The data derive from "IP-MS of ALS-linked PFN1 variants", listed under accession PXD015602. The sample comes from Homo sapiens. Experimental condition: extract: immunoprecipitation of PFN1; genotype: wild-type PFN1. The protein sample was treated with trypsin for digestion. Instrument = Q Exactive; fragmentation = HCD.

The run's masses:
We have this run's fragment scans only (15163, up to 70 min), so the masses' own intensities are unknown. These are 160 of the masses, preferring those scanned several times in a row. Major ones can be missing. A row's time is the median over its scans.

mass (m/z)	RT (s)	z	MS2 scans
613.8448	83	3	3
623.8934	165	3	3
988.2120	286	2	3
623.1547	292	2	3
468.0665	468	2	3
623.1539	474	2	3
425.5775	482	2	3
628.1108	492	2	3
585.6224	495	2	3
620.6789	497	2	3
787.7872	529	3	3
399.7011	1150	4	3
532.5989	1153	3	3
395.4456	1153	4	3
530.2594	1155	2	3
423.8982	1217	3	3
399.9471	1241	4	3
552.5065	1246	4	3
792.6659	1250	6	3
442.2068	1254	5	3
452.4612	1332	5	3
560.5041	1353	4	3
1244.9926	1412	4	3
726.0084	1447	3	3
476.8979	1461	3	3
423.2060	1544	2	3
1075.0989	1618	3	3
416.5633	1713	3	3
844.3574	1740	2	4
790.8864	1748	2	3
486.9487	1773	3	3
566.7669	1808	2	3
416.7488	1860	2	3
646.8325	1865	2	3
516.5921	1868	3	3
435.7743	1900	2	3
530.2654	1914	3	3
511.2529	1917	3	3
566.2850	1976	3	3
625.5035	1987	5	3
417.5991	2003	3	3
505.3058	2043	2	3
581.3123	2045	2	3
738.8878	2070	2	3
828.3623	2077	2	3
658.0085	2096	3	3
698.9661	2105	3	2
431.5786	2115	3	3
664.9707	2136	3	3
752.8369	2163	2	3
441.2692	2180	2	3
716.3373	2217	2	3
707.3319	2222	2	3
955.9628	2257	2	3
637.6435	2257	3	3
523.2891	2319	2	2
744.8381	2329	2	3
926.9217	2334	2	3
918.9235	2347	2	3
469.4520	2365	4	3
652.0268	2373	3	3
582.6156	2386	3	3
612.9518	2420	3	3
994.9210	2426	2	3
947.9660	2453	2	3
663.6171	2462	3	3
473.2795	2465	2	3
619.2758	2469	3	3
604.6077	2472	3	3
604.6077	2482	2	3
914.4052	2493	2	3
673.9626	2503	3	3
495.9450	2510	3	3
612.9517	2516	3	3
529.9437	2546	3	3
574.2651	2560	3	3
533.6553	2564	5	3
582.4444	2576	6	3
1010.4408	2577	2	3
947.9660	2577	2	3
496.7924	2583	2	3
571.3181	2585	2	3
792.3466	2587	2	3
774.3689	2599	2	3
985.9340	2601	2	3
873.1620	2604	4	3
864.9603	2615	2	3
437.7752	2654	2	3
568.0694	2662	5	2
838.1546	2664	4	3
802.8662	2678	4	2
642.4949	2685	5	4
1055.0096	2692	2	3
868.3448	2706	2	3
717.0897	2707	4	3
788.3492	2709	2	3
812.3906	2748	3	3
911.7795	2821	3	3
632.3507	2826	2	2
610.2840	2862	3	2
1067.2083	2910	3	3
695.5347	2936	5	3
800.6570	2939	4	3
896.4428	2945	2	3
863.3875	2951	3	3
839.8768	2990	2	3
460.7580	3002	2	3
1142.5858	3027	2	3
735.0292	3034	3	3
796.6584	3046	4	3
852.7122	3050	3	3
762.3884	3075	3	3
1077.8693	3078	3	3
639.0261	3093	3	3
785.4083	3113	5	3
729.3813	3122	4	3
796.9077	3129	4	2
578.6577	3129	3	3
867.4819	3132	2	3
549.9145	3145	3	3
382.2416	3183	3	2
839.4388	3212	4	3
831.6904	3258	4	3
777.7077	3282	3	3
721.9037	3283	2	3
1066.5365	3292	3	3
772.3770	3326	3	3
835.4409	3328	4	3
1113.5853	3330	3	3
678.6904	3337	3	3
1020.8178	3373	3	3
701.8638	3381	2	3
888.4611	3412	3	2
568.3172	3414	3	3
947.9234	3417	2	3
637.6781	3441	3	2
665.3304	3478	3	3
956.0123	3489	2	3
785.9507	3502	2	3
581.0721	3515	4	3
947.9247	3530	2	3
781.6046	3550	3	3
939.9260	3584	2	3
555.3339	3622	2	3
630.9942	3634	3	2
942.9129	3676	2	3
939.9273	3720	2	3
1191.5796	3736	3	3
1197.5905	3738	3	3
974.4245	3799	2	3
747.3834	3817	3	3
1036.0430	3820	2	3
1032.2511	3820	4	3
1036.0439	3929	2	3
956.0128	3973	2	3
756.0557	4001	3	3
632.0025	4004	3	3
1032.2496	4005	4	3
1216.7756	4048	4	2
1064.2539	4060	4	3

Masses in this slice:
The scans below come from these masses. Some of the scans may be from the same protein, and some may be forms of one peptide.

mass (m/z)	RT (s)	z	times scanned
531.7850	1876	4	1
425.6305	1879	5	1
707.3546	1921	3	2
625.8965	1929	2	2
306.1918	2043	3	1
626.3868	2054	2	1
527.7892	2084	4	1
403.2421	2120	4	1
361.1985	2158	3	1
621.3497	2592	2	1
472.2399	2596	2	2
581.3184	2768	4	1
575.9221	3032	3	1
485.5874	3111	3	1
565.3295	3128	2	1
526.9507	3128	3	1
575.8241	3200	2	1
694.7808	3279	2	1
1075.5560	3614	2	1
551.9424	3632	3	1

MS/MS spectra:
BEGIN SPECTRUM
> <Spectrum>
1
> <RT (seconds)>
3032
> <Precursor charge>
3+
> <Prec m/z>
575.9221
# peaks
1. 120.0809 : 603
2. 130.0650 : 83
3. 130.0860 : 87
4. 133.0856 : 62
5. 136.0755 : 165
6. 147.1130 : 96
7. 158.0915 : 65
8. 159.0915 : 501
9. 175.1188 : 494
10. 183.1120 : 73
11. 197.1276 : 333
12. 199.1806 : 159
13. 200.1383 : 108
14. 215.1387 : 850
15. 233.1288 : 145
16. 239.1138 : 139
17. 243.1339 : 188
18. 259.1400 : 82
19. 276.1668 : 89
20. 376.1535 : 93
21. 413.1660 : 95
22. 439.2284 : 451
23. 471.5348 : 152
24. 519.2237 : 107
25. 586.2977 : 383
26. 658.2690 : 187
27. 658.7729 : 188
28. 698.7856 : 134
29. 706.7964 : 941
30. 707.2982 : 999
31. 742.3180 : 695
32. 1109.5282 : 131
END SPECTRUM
Identified fragments:
- y1 +R, 175.12
- y2 +T, 276.17
- y3 +Y, 439.23
- y4 +F, 586.30
- y7^2+ +E(+21.98)NW, 519.22
- y9^2+ +YD, 658.27
- y10^2+ +P, 706.80
- y10^3+, 471.53
- y11^2+ +A, 742.32
- b2 +EL, 243.13
- y1-NH3, 158.09
- y2-NH3, 259.14
- a2, 215.14
- imm F, 120.08
- imm Y, 136.08
- imm W, 159.09
- y9^2+ M+1, 658.77
- y10^2+ M+1, 707.30
ID: ELAPYDENWFYTR with a sodium ion in place of a proton (+21.982 Da); the site is not settled
Confidence: highly likely, 90%
Close rivals: none found

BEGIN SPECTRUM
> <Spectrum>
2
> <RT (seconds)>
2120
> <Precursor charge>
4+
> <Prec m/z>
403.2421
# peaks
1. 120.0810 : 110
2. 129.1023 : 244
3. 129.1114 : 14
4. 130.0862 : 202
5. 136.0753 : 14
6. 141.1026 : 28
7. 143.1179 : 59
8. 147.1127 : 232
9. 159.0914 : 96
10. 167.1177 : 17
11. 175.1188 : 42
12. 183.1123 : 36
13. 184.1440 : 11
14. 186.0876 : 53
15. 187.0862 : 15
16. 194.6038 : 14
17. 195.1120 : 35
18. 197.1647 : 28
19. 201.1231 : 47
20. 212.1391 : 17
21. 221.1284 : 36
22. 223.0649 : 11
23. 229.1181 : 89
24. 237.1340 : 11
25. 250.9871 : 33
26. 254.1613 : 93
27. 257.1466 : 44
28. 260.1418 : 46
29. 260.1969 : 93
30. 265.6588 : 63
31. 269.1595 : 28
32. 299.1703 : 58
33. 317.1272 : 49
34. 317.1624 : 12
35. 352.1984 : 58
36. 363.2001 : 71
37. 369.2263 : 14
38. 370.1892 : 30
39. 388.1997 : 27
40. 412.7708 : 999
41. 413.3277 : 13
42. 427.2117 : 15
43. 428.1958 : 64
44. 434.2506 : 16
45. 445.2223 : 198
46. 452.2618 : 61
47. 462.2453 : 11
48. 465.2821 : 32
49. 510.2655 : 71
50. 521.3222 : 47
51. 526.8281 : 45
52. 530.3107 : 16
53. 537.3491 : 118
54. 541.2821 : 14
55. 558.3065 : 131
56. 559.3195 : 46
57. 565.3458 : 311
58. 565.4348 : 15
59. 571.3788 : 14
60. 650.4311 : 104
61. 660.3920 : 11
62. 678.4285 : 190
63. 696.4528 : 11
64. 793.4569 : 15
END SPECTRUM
Identified fragments:
- y1 +K, 147.11
- y2 +I, 260.20
- y5 +PTI, 571.38
- y7^2+ +PR, 412.77
- y9^2+ +LD, 526.83
- b2 +KM, 260.14
- b3 +Q, 388.20
- b3^2+, 194.60
- b4 +G, 445.22
- b5 +I, 558.31
- y1-H2O, 129.10
- y1-NH3, 130.09
- b3-H2O, 370.19
- b4-H2O, 427.21
- b4-NH3, 428.20
- b5-NH3, 541.28
- a5, 530.31
- int QG, 186.09
- int LD-CO, 201.12
- int LD, 229.12
- int PR, 254.16
- int QGI, 299.17
- int MQG, 317.13
- int PRPT, 452.26
- int PRPTI, 565.35
- int PRPTII, 678.43
ID: KMQGILDPRPTIIK
Confidence: almost certain, 99%
Close rivals: none found

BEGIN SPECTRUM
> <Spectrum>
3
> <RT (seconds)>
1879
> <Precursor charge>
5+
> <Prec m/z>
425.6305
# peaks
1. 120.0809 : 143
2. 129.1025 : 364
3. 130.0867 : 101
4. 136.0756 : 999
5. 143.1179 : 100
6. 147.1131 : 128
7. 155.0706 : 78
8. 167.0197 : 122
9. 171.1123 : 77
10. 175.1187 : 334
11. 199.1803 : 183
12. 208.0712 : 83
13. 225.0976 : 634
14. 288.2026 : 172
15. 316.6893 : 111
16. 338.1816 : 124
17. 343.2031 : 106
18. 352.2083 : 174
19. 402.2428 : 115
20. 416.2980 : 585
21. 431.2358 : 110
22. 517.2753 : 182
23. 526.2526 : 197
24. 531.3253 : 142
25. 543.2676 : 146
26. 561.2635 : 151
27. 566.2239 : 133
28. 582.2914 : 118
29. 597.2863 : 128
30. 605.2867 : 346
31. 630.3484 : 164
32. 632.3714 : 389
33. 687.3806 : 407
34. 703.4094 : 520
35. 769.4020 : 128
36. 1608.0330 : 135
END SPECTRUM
Identified fragments:
- y1 +K, 147.11
- y3 +LR, 416.30
- y4 +D, 531.33
- y5 +T, 632.37
- y5^2+, 316.69
- y6 +A, 703.41
- y6^2+, 352.21
- b3 +ISH, 338.18
- b9^2+, 526.25
- y1-H2O, 129.10
- y1-NH3, 130.09
- y6-H2O^2+, 343.20
ID: ISHM(+15.99)PSRPELSAVATDLRK
Confidence: highly likely, 90%
Close rivals: none found

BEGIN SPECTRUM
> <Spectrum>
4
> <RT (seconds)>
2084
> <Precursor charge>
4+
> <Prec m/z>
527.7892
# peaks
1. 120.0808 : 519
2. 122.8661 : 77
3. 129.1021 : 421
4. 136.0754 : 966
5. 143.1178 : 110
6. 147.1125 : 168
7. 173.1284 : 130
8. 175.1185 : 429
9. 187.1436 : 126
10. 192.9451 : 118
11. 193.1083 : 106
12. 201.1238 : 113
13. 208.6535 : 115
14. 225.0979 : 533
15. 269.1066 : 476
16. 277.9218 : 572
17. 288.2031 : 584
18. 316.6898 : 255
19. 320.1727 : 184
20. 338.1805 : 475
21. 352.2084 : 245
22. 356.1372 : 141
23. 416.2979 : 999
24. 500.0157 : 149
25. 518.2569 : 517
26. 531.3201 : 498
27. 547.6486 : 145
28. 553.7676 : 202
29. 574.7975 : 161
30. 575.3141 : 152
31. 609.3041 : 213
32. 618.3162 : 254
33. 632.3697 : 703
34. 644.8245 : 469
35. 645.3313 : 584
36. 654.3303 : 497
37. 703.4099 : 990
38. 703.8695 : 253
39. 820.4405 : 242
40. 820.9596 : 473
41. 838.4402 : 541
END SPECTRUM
Against scan 3, the neutral mass is about 15.99 Da lighter. Recurring here: scan 3's b3, y1, y3, y4, y5, y5^2+, y6 and y6^2+. Moved by the same mass, divided by the ion's charge: scan 3's b9^2+ to 518.26.
Identified fragments:
- y1 +K, 147.11
- y3 +LR, 416.30
- y3^2+, 208.65
- y4 +D, 531.32
- y5 +T, 632.37
- y5^2+, 316.69
- y6 +A, 703.41
- y6^2+, 352.21
- b2 +IS, 201.12
- b3 +H, 338.18
- b9^2+, 518.26
- b10^2+ +L, 574.80
- b11^2+ +S, 618.32
- y1-H2O, 129.10
- b3-H2O, 320.17
- b11-H2O^2+, 609.30
- b12-H2O^2+, 644.82
- a2, 173.13
- int SH, 225.10
- int HM, 269.11
- int SHM, 356.14
- b12-H2O^2+ M+1, 645.33
ID: ISHMPSRPELSAVATDLRK
Confidence: almost certain, 99%
Close rivals: none found

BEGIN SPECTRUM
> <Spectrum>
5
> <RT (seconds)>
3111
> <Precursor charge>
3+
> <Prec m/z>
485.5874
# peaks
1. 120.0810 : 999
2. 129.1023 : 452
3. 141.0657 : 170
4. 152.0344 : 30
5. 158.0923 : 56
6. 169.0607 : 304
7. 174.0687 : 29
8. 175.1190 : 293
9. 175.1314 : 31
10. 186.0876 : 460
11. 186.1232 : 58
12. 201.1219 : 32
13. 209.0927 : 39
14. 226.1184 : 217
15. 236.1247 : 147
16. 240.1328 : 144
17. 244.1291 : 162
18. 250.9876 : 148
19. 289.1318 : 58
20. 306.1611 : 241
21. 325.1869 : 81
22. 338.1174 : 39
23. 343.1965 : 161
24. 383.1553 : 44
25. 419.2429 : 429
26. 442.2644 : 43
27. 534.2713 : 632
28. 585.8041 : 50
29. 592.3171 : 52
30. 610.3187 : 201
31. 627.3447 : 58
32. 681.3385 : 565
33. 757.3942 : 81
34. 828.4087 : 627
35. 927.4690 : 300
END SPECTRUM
Identified fragments:
- y1 +R, 175.12
- y2 +M, 306.16
- y3 +L, 419.24
- y4 +D, 534.27
- y5 +F, 681.34
- y6 +F, 828.41
- y7 +V, 927.47
- y9^2+ +DK, 585.80
- b2 +AN, 186.09
- b6, 627.34
- y2-NH3, 289.13
- b2-NH3, 169.06
- b4-NH3, 383.16
- b6-NH3, 610.32
- b7-NH3, 757.39
- a2, 158.09
- int DK, 244.13
- int VDK, 343.20
- int VDKV, 442.26
- imm F, 120.08
ID: ANVDKVFFDLMR
Confidence: almost certain, 99%
Close rivals: none found

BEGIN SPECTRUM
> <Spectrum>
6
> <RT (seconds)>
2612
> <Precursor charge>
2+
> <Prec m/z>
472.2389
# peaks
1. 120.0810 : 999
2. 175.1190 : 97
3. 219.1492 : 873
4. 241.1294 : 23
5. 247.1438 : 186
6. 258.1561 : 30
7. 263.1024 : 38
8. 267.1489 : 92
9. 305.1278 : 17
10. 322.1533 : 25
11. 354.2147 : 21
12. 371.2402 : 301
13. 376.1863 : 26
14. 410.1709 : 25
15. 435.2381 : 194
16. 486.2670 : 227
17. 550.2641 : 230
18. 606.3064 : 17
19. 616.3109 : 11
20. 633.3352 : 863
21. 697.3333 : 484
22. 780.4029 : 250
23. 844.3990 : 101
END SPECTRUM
Identified fragments:
- y1 +R, 175.12
- y2 +M(+15.99), 322.15
- y3 +L, 435.24
- y4 +D, 550.26
- y5 +F, 697.33
- y6 +F, 844.40
- b2 +VF, 247.14
- y2-CH4SO, 258.16
- y2-NH3, 305.13
- y3-CH4SO, 371.24
- y4-CH4SO, 486.27
- y5-CH4SO, 633.34
- y6-CH4SO, 780.40
- a2, 219.15
- int FD, 263.10
- int FDL, 376.19
- int FFD, 410.17
- imm F, 120.08
ID: VFFDLM(+15.99)R
Confidence: almost certain, 99%
Close rivals: none found

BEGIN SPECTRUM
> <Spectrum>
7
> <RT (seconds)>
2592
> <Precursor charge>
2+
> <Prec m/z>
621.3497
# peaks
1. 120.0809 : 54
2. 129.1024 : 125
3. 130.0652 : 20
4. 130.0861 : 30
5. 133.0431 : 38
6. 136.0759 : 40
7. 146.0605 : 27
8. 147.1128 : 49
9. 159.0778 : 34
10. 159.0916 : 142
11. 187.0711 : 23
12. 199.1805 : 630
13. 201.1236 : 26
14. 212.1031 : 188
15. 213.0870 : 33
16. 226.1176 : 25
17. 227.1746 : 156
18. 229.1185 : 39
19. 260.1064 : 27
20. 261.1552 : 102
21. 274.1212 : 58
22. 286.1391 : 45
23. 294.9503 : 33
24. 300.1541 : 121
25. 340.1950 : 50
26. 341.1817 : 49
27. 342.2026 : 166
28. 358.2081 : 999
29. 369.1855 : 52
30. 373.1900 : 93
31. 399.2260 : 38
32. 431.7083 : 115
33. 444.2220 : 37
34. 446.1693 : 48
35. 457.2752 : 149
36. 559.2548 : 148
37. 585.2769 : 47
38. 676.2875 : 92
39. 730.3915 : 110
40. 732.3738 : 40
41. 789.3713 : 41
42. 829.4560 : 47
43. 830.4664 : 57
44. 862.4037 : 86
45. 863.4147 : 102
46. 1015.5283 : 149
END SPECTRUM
Identified fragments:
- y1 +K, 147.11
- y2 +N, 261.16
- y3 +P, 358.21
- y4 +V, 457.28
- y6 +C(+57.02)L, 730.39
- y7 +V, 829.46
- y9 +DA, 1015.53
- b2 +LL, 227.17
- b3 +D, 342.20
- y1-H2O, 129.10
- y1-NH3, 130.09
- y3-H2O, 340.20
- y3-NH3, 341.18
- a2, 199.18
- int DA-CO, 159.08
- int DA, 187.07
- int LD-CO, 201.12
- int PN, 212.10
- int LD, 229.12
- int VC(+57.02), 260.11
- int C(+57.02)L, 274.12
- int DAV, 286.14
- int LDA, 300.15
- int VC(+57.02)L, 373.19
- int LDAV, 399.23
- int DAVC(+57.02), 446.17
- imm C(cam), 133.04
ID: LLDAVC(+57.02)LVPNK
Confidence: almost certain, 99%
Close rivals: none found

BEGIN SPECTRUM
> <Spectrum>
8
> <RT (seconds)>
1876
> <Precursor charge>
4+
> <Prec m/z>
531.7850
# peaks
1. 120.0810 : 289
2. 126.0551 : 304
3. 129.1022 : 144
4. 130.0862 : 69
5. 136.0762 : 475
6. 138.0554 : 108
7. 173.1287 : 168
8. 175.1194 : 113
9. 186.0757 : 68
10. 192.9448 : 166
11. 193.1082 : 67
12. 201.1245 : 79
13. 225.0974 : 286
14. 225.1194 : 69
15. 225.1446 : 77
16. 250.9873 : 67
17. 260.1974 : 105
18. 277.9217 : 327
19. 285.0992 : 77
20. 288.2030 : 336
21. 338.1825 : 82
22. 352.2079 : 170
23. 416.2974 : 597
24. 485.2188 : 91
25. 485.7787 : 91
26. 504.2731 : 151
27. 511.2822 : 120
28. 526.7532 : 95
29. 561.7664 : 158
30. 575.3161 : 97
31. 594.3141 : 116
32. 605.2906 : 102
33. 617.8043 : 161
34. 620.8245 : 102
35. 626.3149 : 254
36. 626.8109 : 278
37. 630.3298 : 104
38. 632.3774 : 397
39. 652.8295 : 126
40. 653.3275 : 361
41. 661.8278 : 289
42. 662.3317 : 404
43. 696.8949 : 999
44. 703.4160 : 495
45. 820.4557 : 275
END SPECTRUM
The same neutral mass as scan 3, at another charge and at about the same time. Recurring here: that scan's b3, y3, y5, y6 and y6^2+.
Identified fragments:
- y3 +LRK, 416.30
- y5 +TD, 632.38
- y6 +A, 703.42
- y6^2+, 352.21
- y15^2+, 820.46
- b2 +IS, 201.12
- b3 +H, 338.18
- b4 +M(+15.99), 485.22
- b11^2+, 626.31
- b12^2+ +A, 661.83
- y1-H2O, 129.10
- y1-NH3, 130.09
- b11-NH3^2+, 617.80
- b12-H2O^2+, 652.83
- b12-NH3^2+, 653.33
- a2, 173.13
- b11^2+ M+1, 626.81
- b12^2+ M+1, 662.33
ID: ISHM(+15.99)PSRPELSAVATDLRK
Confidence: highly likely, 90%
Close rivals: none found

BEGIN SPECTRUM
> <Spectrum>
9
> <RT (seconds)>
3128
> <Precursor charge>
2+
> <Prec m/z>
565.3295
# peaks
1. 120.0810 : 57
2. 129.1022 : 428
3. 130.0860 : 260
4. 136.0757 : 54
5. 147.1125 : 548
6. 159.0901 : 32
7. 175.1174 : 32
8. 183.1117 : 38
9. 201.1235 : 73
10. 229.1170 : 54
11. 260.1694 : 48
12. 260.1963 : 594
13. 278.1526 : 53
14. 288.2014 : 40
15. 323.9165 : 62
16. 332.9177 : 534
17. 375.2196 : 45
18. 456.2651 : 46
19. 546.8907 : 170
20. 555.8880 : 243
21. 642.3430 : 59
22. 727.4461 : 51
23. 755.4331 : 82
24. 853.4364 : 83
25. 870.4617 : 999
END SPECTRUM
Identified fragments:
- y1 +K, 147.11
- y2 +L, 260.20
- y3 +D, 375.22
- b3 +RLW, 456.27
- b4 +W, 642.34
- b5 +L, 755.43
- b6 +D, 870.46
- y1-H2O, 129.10
- y1-NH3, 130.09
- b6-NH3, 853.44
- int LD-CO, 201.12
- int LD, 229.12
- imm W, 159.09
ID: RLWWLDLK
Confidence: almost certain, 99%
Close rivals: none found

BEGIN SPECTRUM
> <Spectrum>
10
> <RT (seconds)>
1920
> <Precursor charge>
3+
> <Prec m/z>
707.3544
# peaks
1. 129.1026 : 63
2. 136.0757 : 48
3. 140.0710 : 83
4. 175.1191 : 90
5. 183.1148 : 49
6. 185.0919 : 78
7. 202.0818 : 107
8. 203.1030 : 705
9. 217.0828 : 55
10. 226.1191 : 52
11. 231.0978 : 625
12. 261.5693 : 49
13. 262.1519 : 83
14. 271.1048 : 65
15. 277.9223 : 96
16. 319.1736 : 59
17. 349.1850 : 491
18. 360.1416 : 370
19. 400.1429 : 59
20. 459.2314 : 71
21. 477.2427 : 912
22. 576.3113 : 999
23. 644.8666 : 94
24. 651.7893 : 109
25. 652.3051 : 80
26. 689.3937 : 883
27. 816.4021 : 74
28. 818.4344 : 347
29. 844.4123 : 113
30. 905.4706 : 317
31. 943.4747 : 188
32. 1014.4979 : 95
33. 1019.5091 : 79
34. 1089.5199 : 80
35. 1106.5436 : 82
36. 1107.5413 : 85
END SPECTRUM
Identified fragments:
- y1 +R, 175.12
- y2 +S, 262.15
- y3 +S, 349.19
- y4 +Q, 477.24
- y5 +V, 576.31
- y6 +L, 689.39
- y7 +E, 818.43
- y8 +S, 905.47
- y9 +N, 1019.51
- y10 +S, 1106.54
- b2 +TE, 231.10
- b3 +E, 360.14
- b7, 844.41
- b8 +V, 943.47
- y4-H2O, 459.23
- y10-NH3, 1089.52
- a2, 203.10
- int SN, 202.08
- int SE, 217.08
- y10 M+1, 1107.54
ID: TEELNKEVASNSELVQSSR
Confidence: almost certain, 99%
Close rivals: none found

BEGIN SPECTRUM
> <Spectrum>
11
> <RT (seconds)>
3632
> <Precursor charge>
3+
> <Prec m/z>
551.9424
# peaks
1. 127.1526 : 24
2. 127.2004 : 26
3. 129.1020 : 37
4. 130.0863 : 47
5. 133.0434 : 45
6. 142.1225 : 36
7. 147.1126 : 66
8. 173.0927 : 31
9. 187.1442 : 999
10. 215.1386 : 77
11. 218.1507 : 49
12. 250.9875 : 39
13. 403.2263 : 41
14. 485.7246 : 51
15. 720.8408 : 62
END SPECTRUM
Identified fragments:
- y1 +K, 147.11
- y3^2+ +LL, 187.14
- y11^2+, 720.84
- y1-H2O, 129.10
- y1-NH3, 130.09
- imm C(cam), 133.04
ID: VNHFFC(+57.02)EM(+15.99)LSLLK
Confidence: highly likely, 90%
Close rivals: none found

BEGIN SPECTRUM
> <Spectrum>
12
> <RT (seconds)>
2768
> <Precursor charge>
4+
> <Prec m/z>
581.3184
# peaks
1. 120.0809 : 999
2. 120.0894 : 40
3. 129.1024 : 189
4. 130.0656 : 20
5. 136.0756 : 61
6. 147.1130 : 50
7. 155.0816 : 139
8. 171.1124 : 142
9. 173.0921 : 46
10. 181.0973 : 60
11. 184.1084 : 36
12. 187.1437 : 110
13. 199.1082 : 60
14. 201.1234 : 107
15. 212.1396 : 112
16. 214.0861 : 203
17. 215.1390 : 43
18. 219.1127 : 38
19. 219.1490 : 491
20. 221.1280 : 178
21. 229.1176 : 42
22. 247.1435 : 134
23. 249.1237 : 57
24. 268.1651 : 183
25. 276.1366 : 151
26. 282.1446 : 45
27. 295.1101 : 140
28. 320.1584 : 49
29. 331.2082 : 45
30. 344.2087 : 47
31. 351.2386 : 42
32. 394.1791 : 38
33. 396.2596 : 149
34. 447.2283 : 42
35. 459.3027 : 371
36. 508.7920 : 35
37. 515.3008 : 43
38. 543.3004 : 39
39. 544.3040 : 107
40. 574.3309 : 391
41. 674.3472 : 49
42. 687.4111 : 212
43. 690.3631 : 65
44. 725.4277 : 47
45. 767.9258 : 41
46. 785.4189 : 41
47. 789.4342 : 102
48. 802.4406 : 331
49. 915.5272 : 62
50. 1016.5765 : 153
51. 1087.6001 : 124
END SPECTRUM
Identified fragments:
- y1 +K, 147.11
- y4 +GVR, 459.30
- y5 +D, 574.33
- y6 +I, 687.41
- y6^2+, 344.21
- y7 +D, 802.44
- y8 +L, 915.53
- y9 +T, 1016.58
- y9^2+, 508.79
- y10 +A, 1087.60
- y10^2+, 544.30
- b2 +VF, 247.14
- b3 +M(+15.99), 394.18
- b7, 789.43
- y1-H2O, 129.10
- y7-NH3, 785.42
- a2, 219.15
- int PG, 155.08
- int GL, 171.11
- int AT, 173.09
- int PT-H2O, 181.10
- int TL-CO, 187.14
- int PT, 199.11
- int LD-CO, 201.12
- int TL, 215.14
- int FA, 219.11
- int TF-CO, 221.13
- int LD, 229.12
- int TF, 249.12
- int PGL, 268.17
- int M(+15.99)K, 276.14
- int FM(+15.99), 295.11
- int TFA, 320.16
- int KPGL, 396.26
- imm F, 120.08
ID: VFM(+15.99)KPGLPTTFATLDIDGVRK
Confidence: almost certain, 99%
Close rivals: none found

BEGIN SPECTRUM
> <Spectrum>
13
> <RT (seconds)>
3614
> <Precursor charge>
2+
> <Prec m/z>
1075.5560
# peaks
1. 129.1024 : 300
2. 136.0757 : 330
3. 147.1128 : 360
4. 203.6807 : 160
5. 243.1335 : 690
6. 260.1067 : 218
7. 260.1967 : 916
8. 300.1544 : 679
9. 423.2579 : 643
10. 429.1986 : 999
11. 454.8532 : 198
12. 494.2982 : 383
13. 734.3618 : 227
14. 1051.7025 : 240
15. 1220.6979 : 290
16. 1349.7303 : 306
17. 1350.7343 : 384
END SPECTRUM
Identified fragments:
- y1 +K, 147.11
- y2 +L, 260.20
- y3 +Y, 423.26
- y4 +A, 494.30
- y10, 1220.70
- y11 +E, 1349.73
- b3 +ADL, 300.15
- b4 +E, 429.20
- y1-H2O, 129.10
- int LE, 243.13
- int MQ, 260.11
- imm Y, 136.08
- y11 M+1, 1350.73
ID: ADLEMQIENLKEELAYLK
Confidence: highly likely, 90%
Close rivals: none found

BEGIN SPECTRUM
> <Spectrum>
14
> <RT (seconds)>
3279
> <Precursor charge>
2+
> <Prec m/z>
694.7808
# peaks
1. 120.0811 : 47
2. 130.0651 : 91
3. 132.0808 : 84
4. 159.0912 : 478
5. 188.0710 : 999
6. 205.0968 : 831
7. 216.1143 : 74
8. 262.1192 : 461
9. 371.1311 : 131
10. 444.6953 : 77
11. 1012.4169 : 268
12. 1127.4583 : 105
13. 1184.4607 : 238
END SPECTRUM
Identified fragments: none
ID: not identified

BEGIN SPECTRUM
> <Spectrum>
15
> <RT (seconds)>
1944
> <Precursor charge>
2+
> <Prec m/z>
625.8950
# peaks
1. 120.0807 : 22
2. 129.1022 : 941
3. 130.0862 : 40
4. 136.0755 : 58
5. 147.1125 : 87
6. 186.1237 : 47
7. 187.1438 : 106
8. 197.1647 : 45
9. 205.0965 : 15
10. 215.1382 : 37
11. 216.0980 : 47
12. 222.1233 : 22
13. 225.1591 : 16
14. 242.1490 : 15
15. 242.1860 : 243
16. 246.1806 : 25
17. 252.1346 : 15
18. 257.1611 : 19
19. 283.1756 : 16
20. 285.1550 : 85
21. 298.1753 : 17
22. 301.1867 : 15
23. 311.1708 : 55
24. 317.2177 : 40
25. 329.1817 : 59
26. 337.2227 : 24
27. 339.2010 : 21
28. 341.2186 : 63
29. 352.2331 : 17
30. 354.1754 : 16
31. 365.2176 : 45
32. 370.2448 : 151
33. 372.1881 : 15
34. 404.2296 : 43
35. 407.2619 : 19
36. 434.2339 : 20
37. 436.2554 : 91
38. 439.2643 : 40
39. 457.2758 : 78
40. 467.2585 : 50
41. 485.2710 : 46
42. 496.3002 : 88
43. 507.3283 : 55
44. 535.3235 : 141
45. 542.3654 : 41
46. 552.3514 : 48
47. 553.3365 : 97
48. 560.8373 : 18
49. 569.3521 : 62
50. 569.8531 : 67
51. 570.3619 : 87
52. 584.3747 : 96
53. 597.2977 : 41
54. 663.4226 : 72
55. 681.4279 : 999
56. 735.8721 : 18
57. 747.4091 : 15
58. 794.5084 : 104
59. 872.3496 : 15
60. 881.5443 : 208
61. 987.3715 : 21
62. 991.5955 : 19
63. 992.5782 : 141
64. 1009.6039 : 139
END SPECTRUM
Identified fragments:
- y1 +K, 147.11
- y2 +V, 246.18
- y3 +A, 317.22
- y6 +PGL, 584.37
- y7 +P, 681.43
- y7^2+, 341.22
- y8 +L, 794.51
- y9 +S, 881.54
- y10 +Q, 1009.60
- y11^2+ +K, 569.35
- b2 +LK, 242.19
- b3 +Q, 370.24
- b4 +S, 457.28
- b5 +L, 570.36
- y1-H2O, 129.10
- y1-NH3, 130.09
- y10-H2O, 991.60
- y10-NH3, 992.58
- y10-H2O^2+, 496.30
- y11-NH3^2+, 560.84
- b2-NH3, 225.16
- b3-H2O, 352.23
- b4-H2O, 439.26
- b5-H2O, 552.35
- b5-NH3, 553.34
- a5, 542.37
- int QS, 216.10
- int GLA, 242.15
- int PPG, 252.13
- int KQ, 257.16
- int SLP, 298.18
- int QSL-H2O, 311.17
- int QSL, 329.18
- int PGLA, 339.20
- int LPPG, 365.22
- int PPGLA, 436.26
- int PPGLAV, 535.32
- y11^2+ M+1, 569.85
ID: LKQSLPPGLAVK
Confidence: almost certain, 99%
Close rivals: none found

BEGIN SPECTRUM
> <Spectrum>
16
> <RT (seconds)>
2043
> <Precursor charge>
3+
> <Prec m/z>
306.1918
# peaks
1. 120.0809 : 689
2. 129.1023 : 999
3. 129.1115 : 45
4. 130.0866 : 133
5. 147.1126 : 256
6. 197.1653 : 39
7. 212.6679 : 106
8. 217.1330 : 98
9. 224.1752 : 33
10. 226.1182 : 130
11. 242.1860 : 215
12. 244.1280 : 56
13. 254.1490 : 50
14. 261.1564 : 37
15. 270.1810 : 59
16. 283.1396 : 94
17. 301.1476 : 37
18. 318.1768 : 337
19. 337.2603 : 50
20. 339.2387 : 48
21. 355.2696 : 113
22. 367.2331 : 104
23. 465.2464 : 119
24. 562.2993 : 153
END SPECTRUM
Identified fragments:
- y1 +K, 147.11
- y2 +N, 261.16
- y3 +G, 318.18
- y4 +F, 465.25
- y5 +P, 562.30
- b2 +LK, 242.19
- b3 +I, 355.27
- y1-H2O, 129.10
- y1-NH3, 130.09
- y2-NH3, 244.13
- y3-NH3, 301.15
- b2-H2O, 224.18
- b3-H2O, 337.26
- int KIP, 339.24
- imm F, 120.08
ID: LKIPFGNK
Confidence: almost certain, 98%
Close rivals: none found

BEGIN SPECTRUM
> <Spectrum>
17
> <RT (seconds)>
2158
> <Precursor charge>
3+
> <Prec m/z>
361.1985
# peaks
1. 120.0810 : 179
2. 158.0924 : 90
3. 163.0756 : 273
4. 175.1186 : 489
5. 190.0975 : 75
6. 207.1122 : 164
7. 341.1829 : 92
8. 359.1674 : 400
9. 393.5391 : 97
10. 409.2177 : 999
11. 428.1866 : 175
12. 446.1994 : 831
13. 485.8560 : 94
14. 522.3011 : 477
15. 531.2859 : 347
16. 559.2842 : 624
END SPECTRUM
Identified fragments:
- y1 +R, 175.12
- y3 +SF, 409.22
- y4 +L, 522.30
- b3 +RSD, 359.17
- b4 +S, 446.20
- b5 +L, 559.28
- y1-NH3, 158.09
- b4-H2O, 428.19
- a5, 531.29
- imm F, 120.08
ID: RSDSLLSFR picked at isotope +1
Confidence: almost certain, 99%
Close rivals: none found

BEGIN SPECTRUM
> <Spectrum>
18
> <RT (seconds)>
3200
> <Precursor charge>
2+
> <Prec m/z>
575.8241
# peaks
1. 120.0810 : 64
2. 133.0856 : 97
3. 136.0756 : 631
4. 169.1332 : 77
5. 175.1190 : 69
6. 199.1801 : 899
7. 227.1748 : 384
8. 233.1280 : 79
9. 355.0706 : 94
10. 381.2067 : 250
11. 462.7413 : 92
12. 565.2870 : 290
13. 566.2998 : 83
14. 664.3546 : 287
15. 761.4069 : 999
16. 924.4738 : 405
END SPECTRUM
Identified fragments:
- y1 +R, 175.12
- y4 +GFW, 565.29
- y5 +V, 664.35
- y6 +P, 761.41
- y6^2+, 381.21
- y7 +Y, 924.47
- y7^2+, 462.74
- b2 +LI, 227.17
- a2, 199.18
- imm F, 120.08
- imm Y, 136.08
ID: LIYPVGFWR
Confidence: almost certain, 99%
Close rivals: none found

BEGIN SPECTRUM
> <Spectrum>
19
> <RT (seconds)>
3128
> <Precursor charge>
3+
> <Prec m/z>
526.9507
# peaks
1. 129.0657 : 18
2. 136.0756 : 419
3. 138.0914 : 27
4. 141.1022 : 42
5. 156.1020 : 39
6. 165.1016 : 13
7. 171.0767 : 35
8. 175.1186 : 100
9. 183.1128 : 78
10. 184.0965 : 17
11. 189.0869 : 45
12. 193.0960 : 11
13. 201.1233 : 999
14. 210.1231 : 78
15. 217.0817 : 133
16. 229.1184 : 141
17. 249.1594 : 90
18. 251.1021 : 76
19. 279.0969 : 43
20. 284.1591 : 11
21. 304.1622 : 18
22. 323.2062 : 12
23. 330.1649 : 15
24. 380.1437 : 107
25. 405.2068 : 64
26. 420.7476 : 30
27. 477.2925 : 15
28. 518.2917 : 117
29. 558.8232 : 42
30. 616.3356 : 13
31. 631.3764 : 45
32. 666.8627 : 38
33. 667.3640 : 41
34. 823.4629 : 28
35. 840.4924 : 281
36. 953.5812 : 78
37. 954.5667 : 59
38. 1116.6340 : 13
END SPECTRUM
Identified fragments: none
ID: unassigned

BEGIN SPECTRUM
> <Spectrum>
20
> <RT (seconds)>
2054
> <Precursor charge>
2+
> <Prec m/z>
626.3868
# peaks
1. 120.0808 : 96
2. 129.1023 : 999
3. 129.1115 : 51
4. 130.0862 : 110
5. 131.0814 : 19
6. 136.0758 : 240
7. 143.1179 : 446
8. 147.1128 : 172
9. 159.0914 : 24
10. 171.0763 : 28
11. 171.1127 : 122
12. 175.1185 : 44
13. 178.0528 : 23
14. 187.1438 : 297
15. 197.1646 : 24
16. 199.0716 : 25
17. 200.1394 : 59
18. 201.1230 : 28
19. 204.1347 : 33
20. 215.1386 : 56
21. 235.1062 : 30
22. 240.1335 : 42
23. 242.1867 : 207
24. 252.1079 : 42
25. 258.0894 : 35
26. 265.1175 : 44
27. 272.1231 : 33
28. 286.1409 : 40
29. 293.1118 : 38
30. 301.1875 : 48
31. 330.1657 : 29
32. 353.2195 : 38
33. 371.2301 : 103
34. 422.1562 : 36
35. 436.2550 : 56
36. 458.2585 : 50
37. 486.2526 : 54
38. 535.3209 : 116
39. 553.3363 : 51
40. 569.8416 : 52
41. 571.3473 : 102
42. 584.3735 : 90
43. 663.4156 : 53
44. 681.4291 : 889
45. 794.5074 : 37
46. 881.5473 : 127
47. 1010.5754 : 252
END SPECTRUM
Compared with scan 15, this peptide measures about 0.98 Da heavier. Shared peaks include that scan's b2, y1, y6, y7, y8 and y9. Shifted by that mass, divided by the ion's charge: scan 15's b3 to 371.23, b4 to 458.26, b5 to 571.35, y10 to 1010.58, y11^2+ to 569.84.
Identified fragments:
- y1 +K, 147.11
- y6, 584.37
- y7 +P, 681.43
- y8 +L, 794.51
- y9 +S, 881.55
- y10 +Q(+0.98), 1010.58
- y11^2+ +K, 569.84
- b2 +LK, 242.19
- b3 +Q(+0.98), 371.23
- b4 +S, 458.26
- b5 +L, 571.35
- b11^2+, 553.34
- y1-H2O, 129.10
- y1-NH3, 130.09
- b3-H2O, 353.22
- int GL-CO, 143.12
- int GL, 171.11
- int SL, 201.12
- int Q(+0.98)SL, 330.17
- int PPGLA, 436.26
- int PPGLAV, 535.32
ID: LKQ(+0.98)SLPPGLAVK
Confidence: almost certain, 99%
Close rivals: none found

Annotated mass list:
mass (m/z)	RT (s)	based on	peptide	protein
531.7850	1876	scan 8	ISHM(+15.99)PSRPELSAVATDLRK	RND3
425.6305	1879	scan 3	ISHM(+15.99)PSRPELSAVATDLRK	RND3
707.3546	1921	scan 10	TEELNKEVASNSELVQSSR	KRT16 (or a close relative), a contaminant
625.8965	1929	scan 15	LKQSLPPGLAVK	RPL38
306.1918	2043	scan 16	LKIPFGNK	TEX30
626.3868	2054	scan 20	LKQ(+0.98)SLPPGLAVK	RPL38
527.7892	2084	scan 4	ISHMPSRPELSAVATDLRK	RND3
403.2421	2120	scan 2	KMQGILDPRPTIIK	GPHN
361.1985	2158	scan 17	RSDSLLSFR picked at isotope +1	CDC42EP1
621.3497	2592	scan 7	LLDAVC(+57.02)LVPNK	TEX30
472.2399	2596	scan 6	VFFDLM(+15.99)R	RALA (or a close relative)
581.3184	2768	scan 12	VFM(+15.99)KPGLPTTFATLDIDGVRK	GPHN
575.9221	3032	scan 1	ELAPYDENWFYTR, carrying a sodium ion in place of a proton (+21.982 Da) at an undetermined site	RPS19
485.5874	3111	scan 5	ANVDKVFFDLMR	RALA (or a close relative)
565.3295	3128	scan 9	RLWWLDLK	HPX
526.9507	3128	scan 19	not assigned	-
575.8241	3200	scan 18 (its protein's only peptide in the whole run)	LIYPVGFWR	NTHL1 (rests on one peptide)
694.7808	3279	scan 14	not assigned	-
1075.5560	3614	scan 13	ADLEMQIENLKEELAYLK	KRT17 (or a close relative), a contaminant
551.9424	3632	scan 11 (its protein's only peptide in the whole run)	VNHFFC(+57.02)EM(+15.99)LSLLK	OR2V2 (rests on one peptide)

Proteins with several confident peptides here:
- Scans 2 and 12: 2 peptides of Gephyrin (GPHN, Q9NQX3). These scans cover residues 599-619 and 645-658 of its 736 residues.
- Scans 5 and 6: 2 peptides of Ras-related protein Ral-A (RALA, P11233). These scans cover residues 162-173 of its 206 residues. Each could also come from a close relative.
- Scans 7 and 16: 2 peptides of Testis-expressed protein 30 (TEX30, Q5JUR7). These scans cover residues 8-26 of its 227 residues.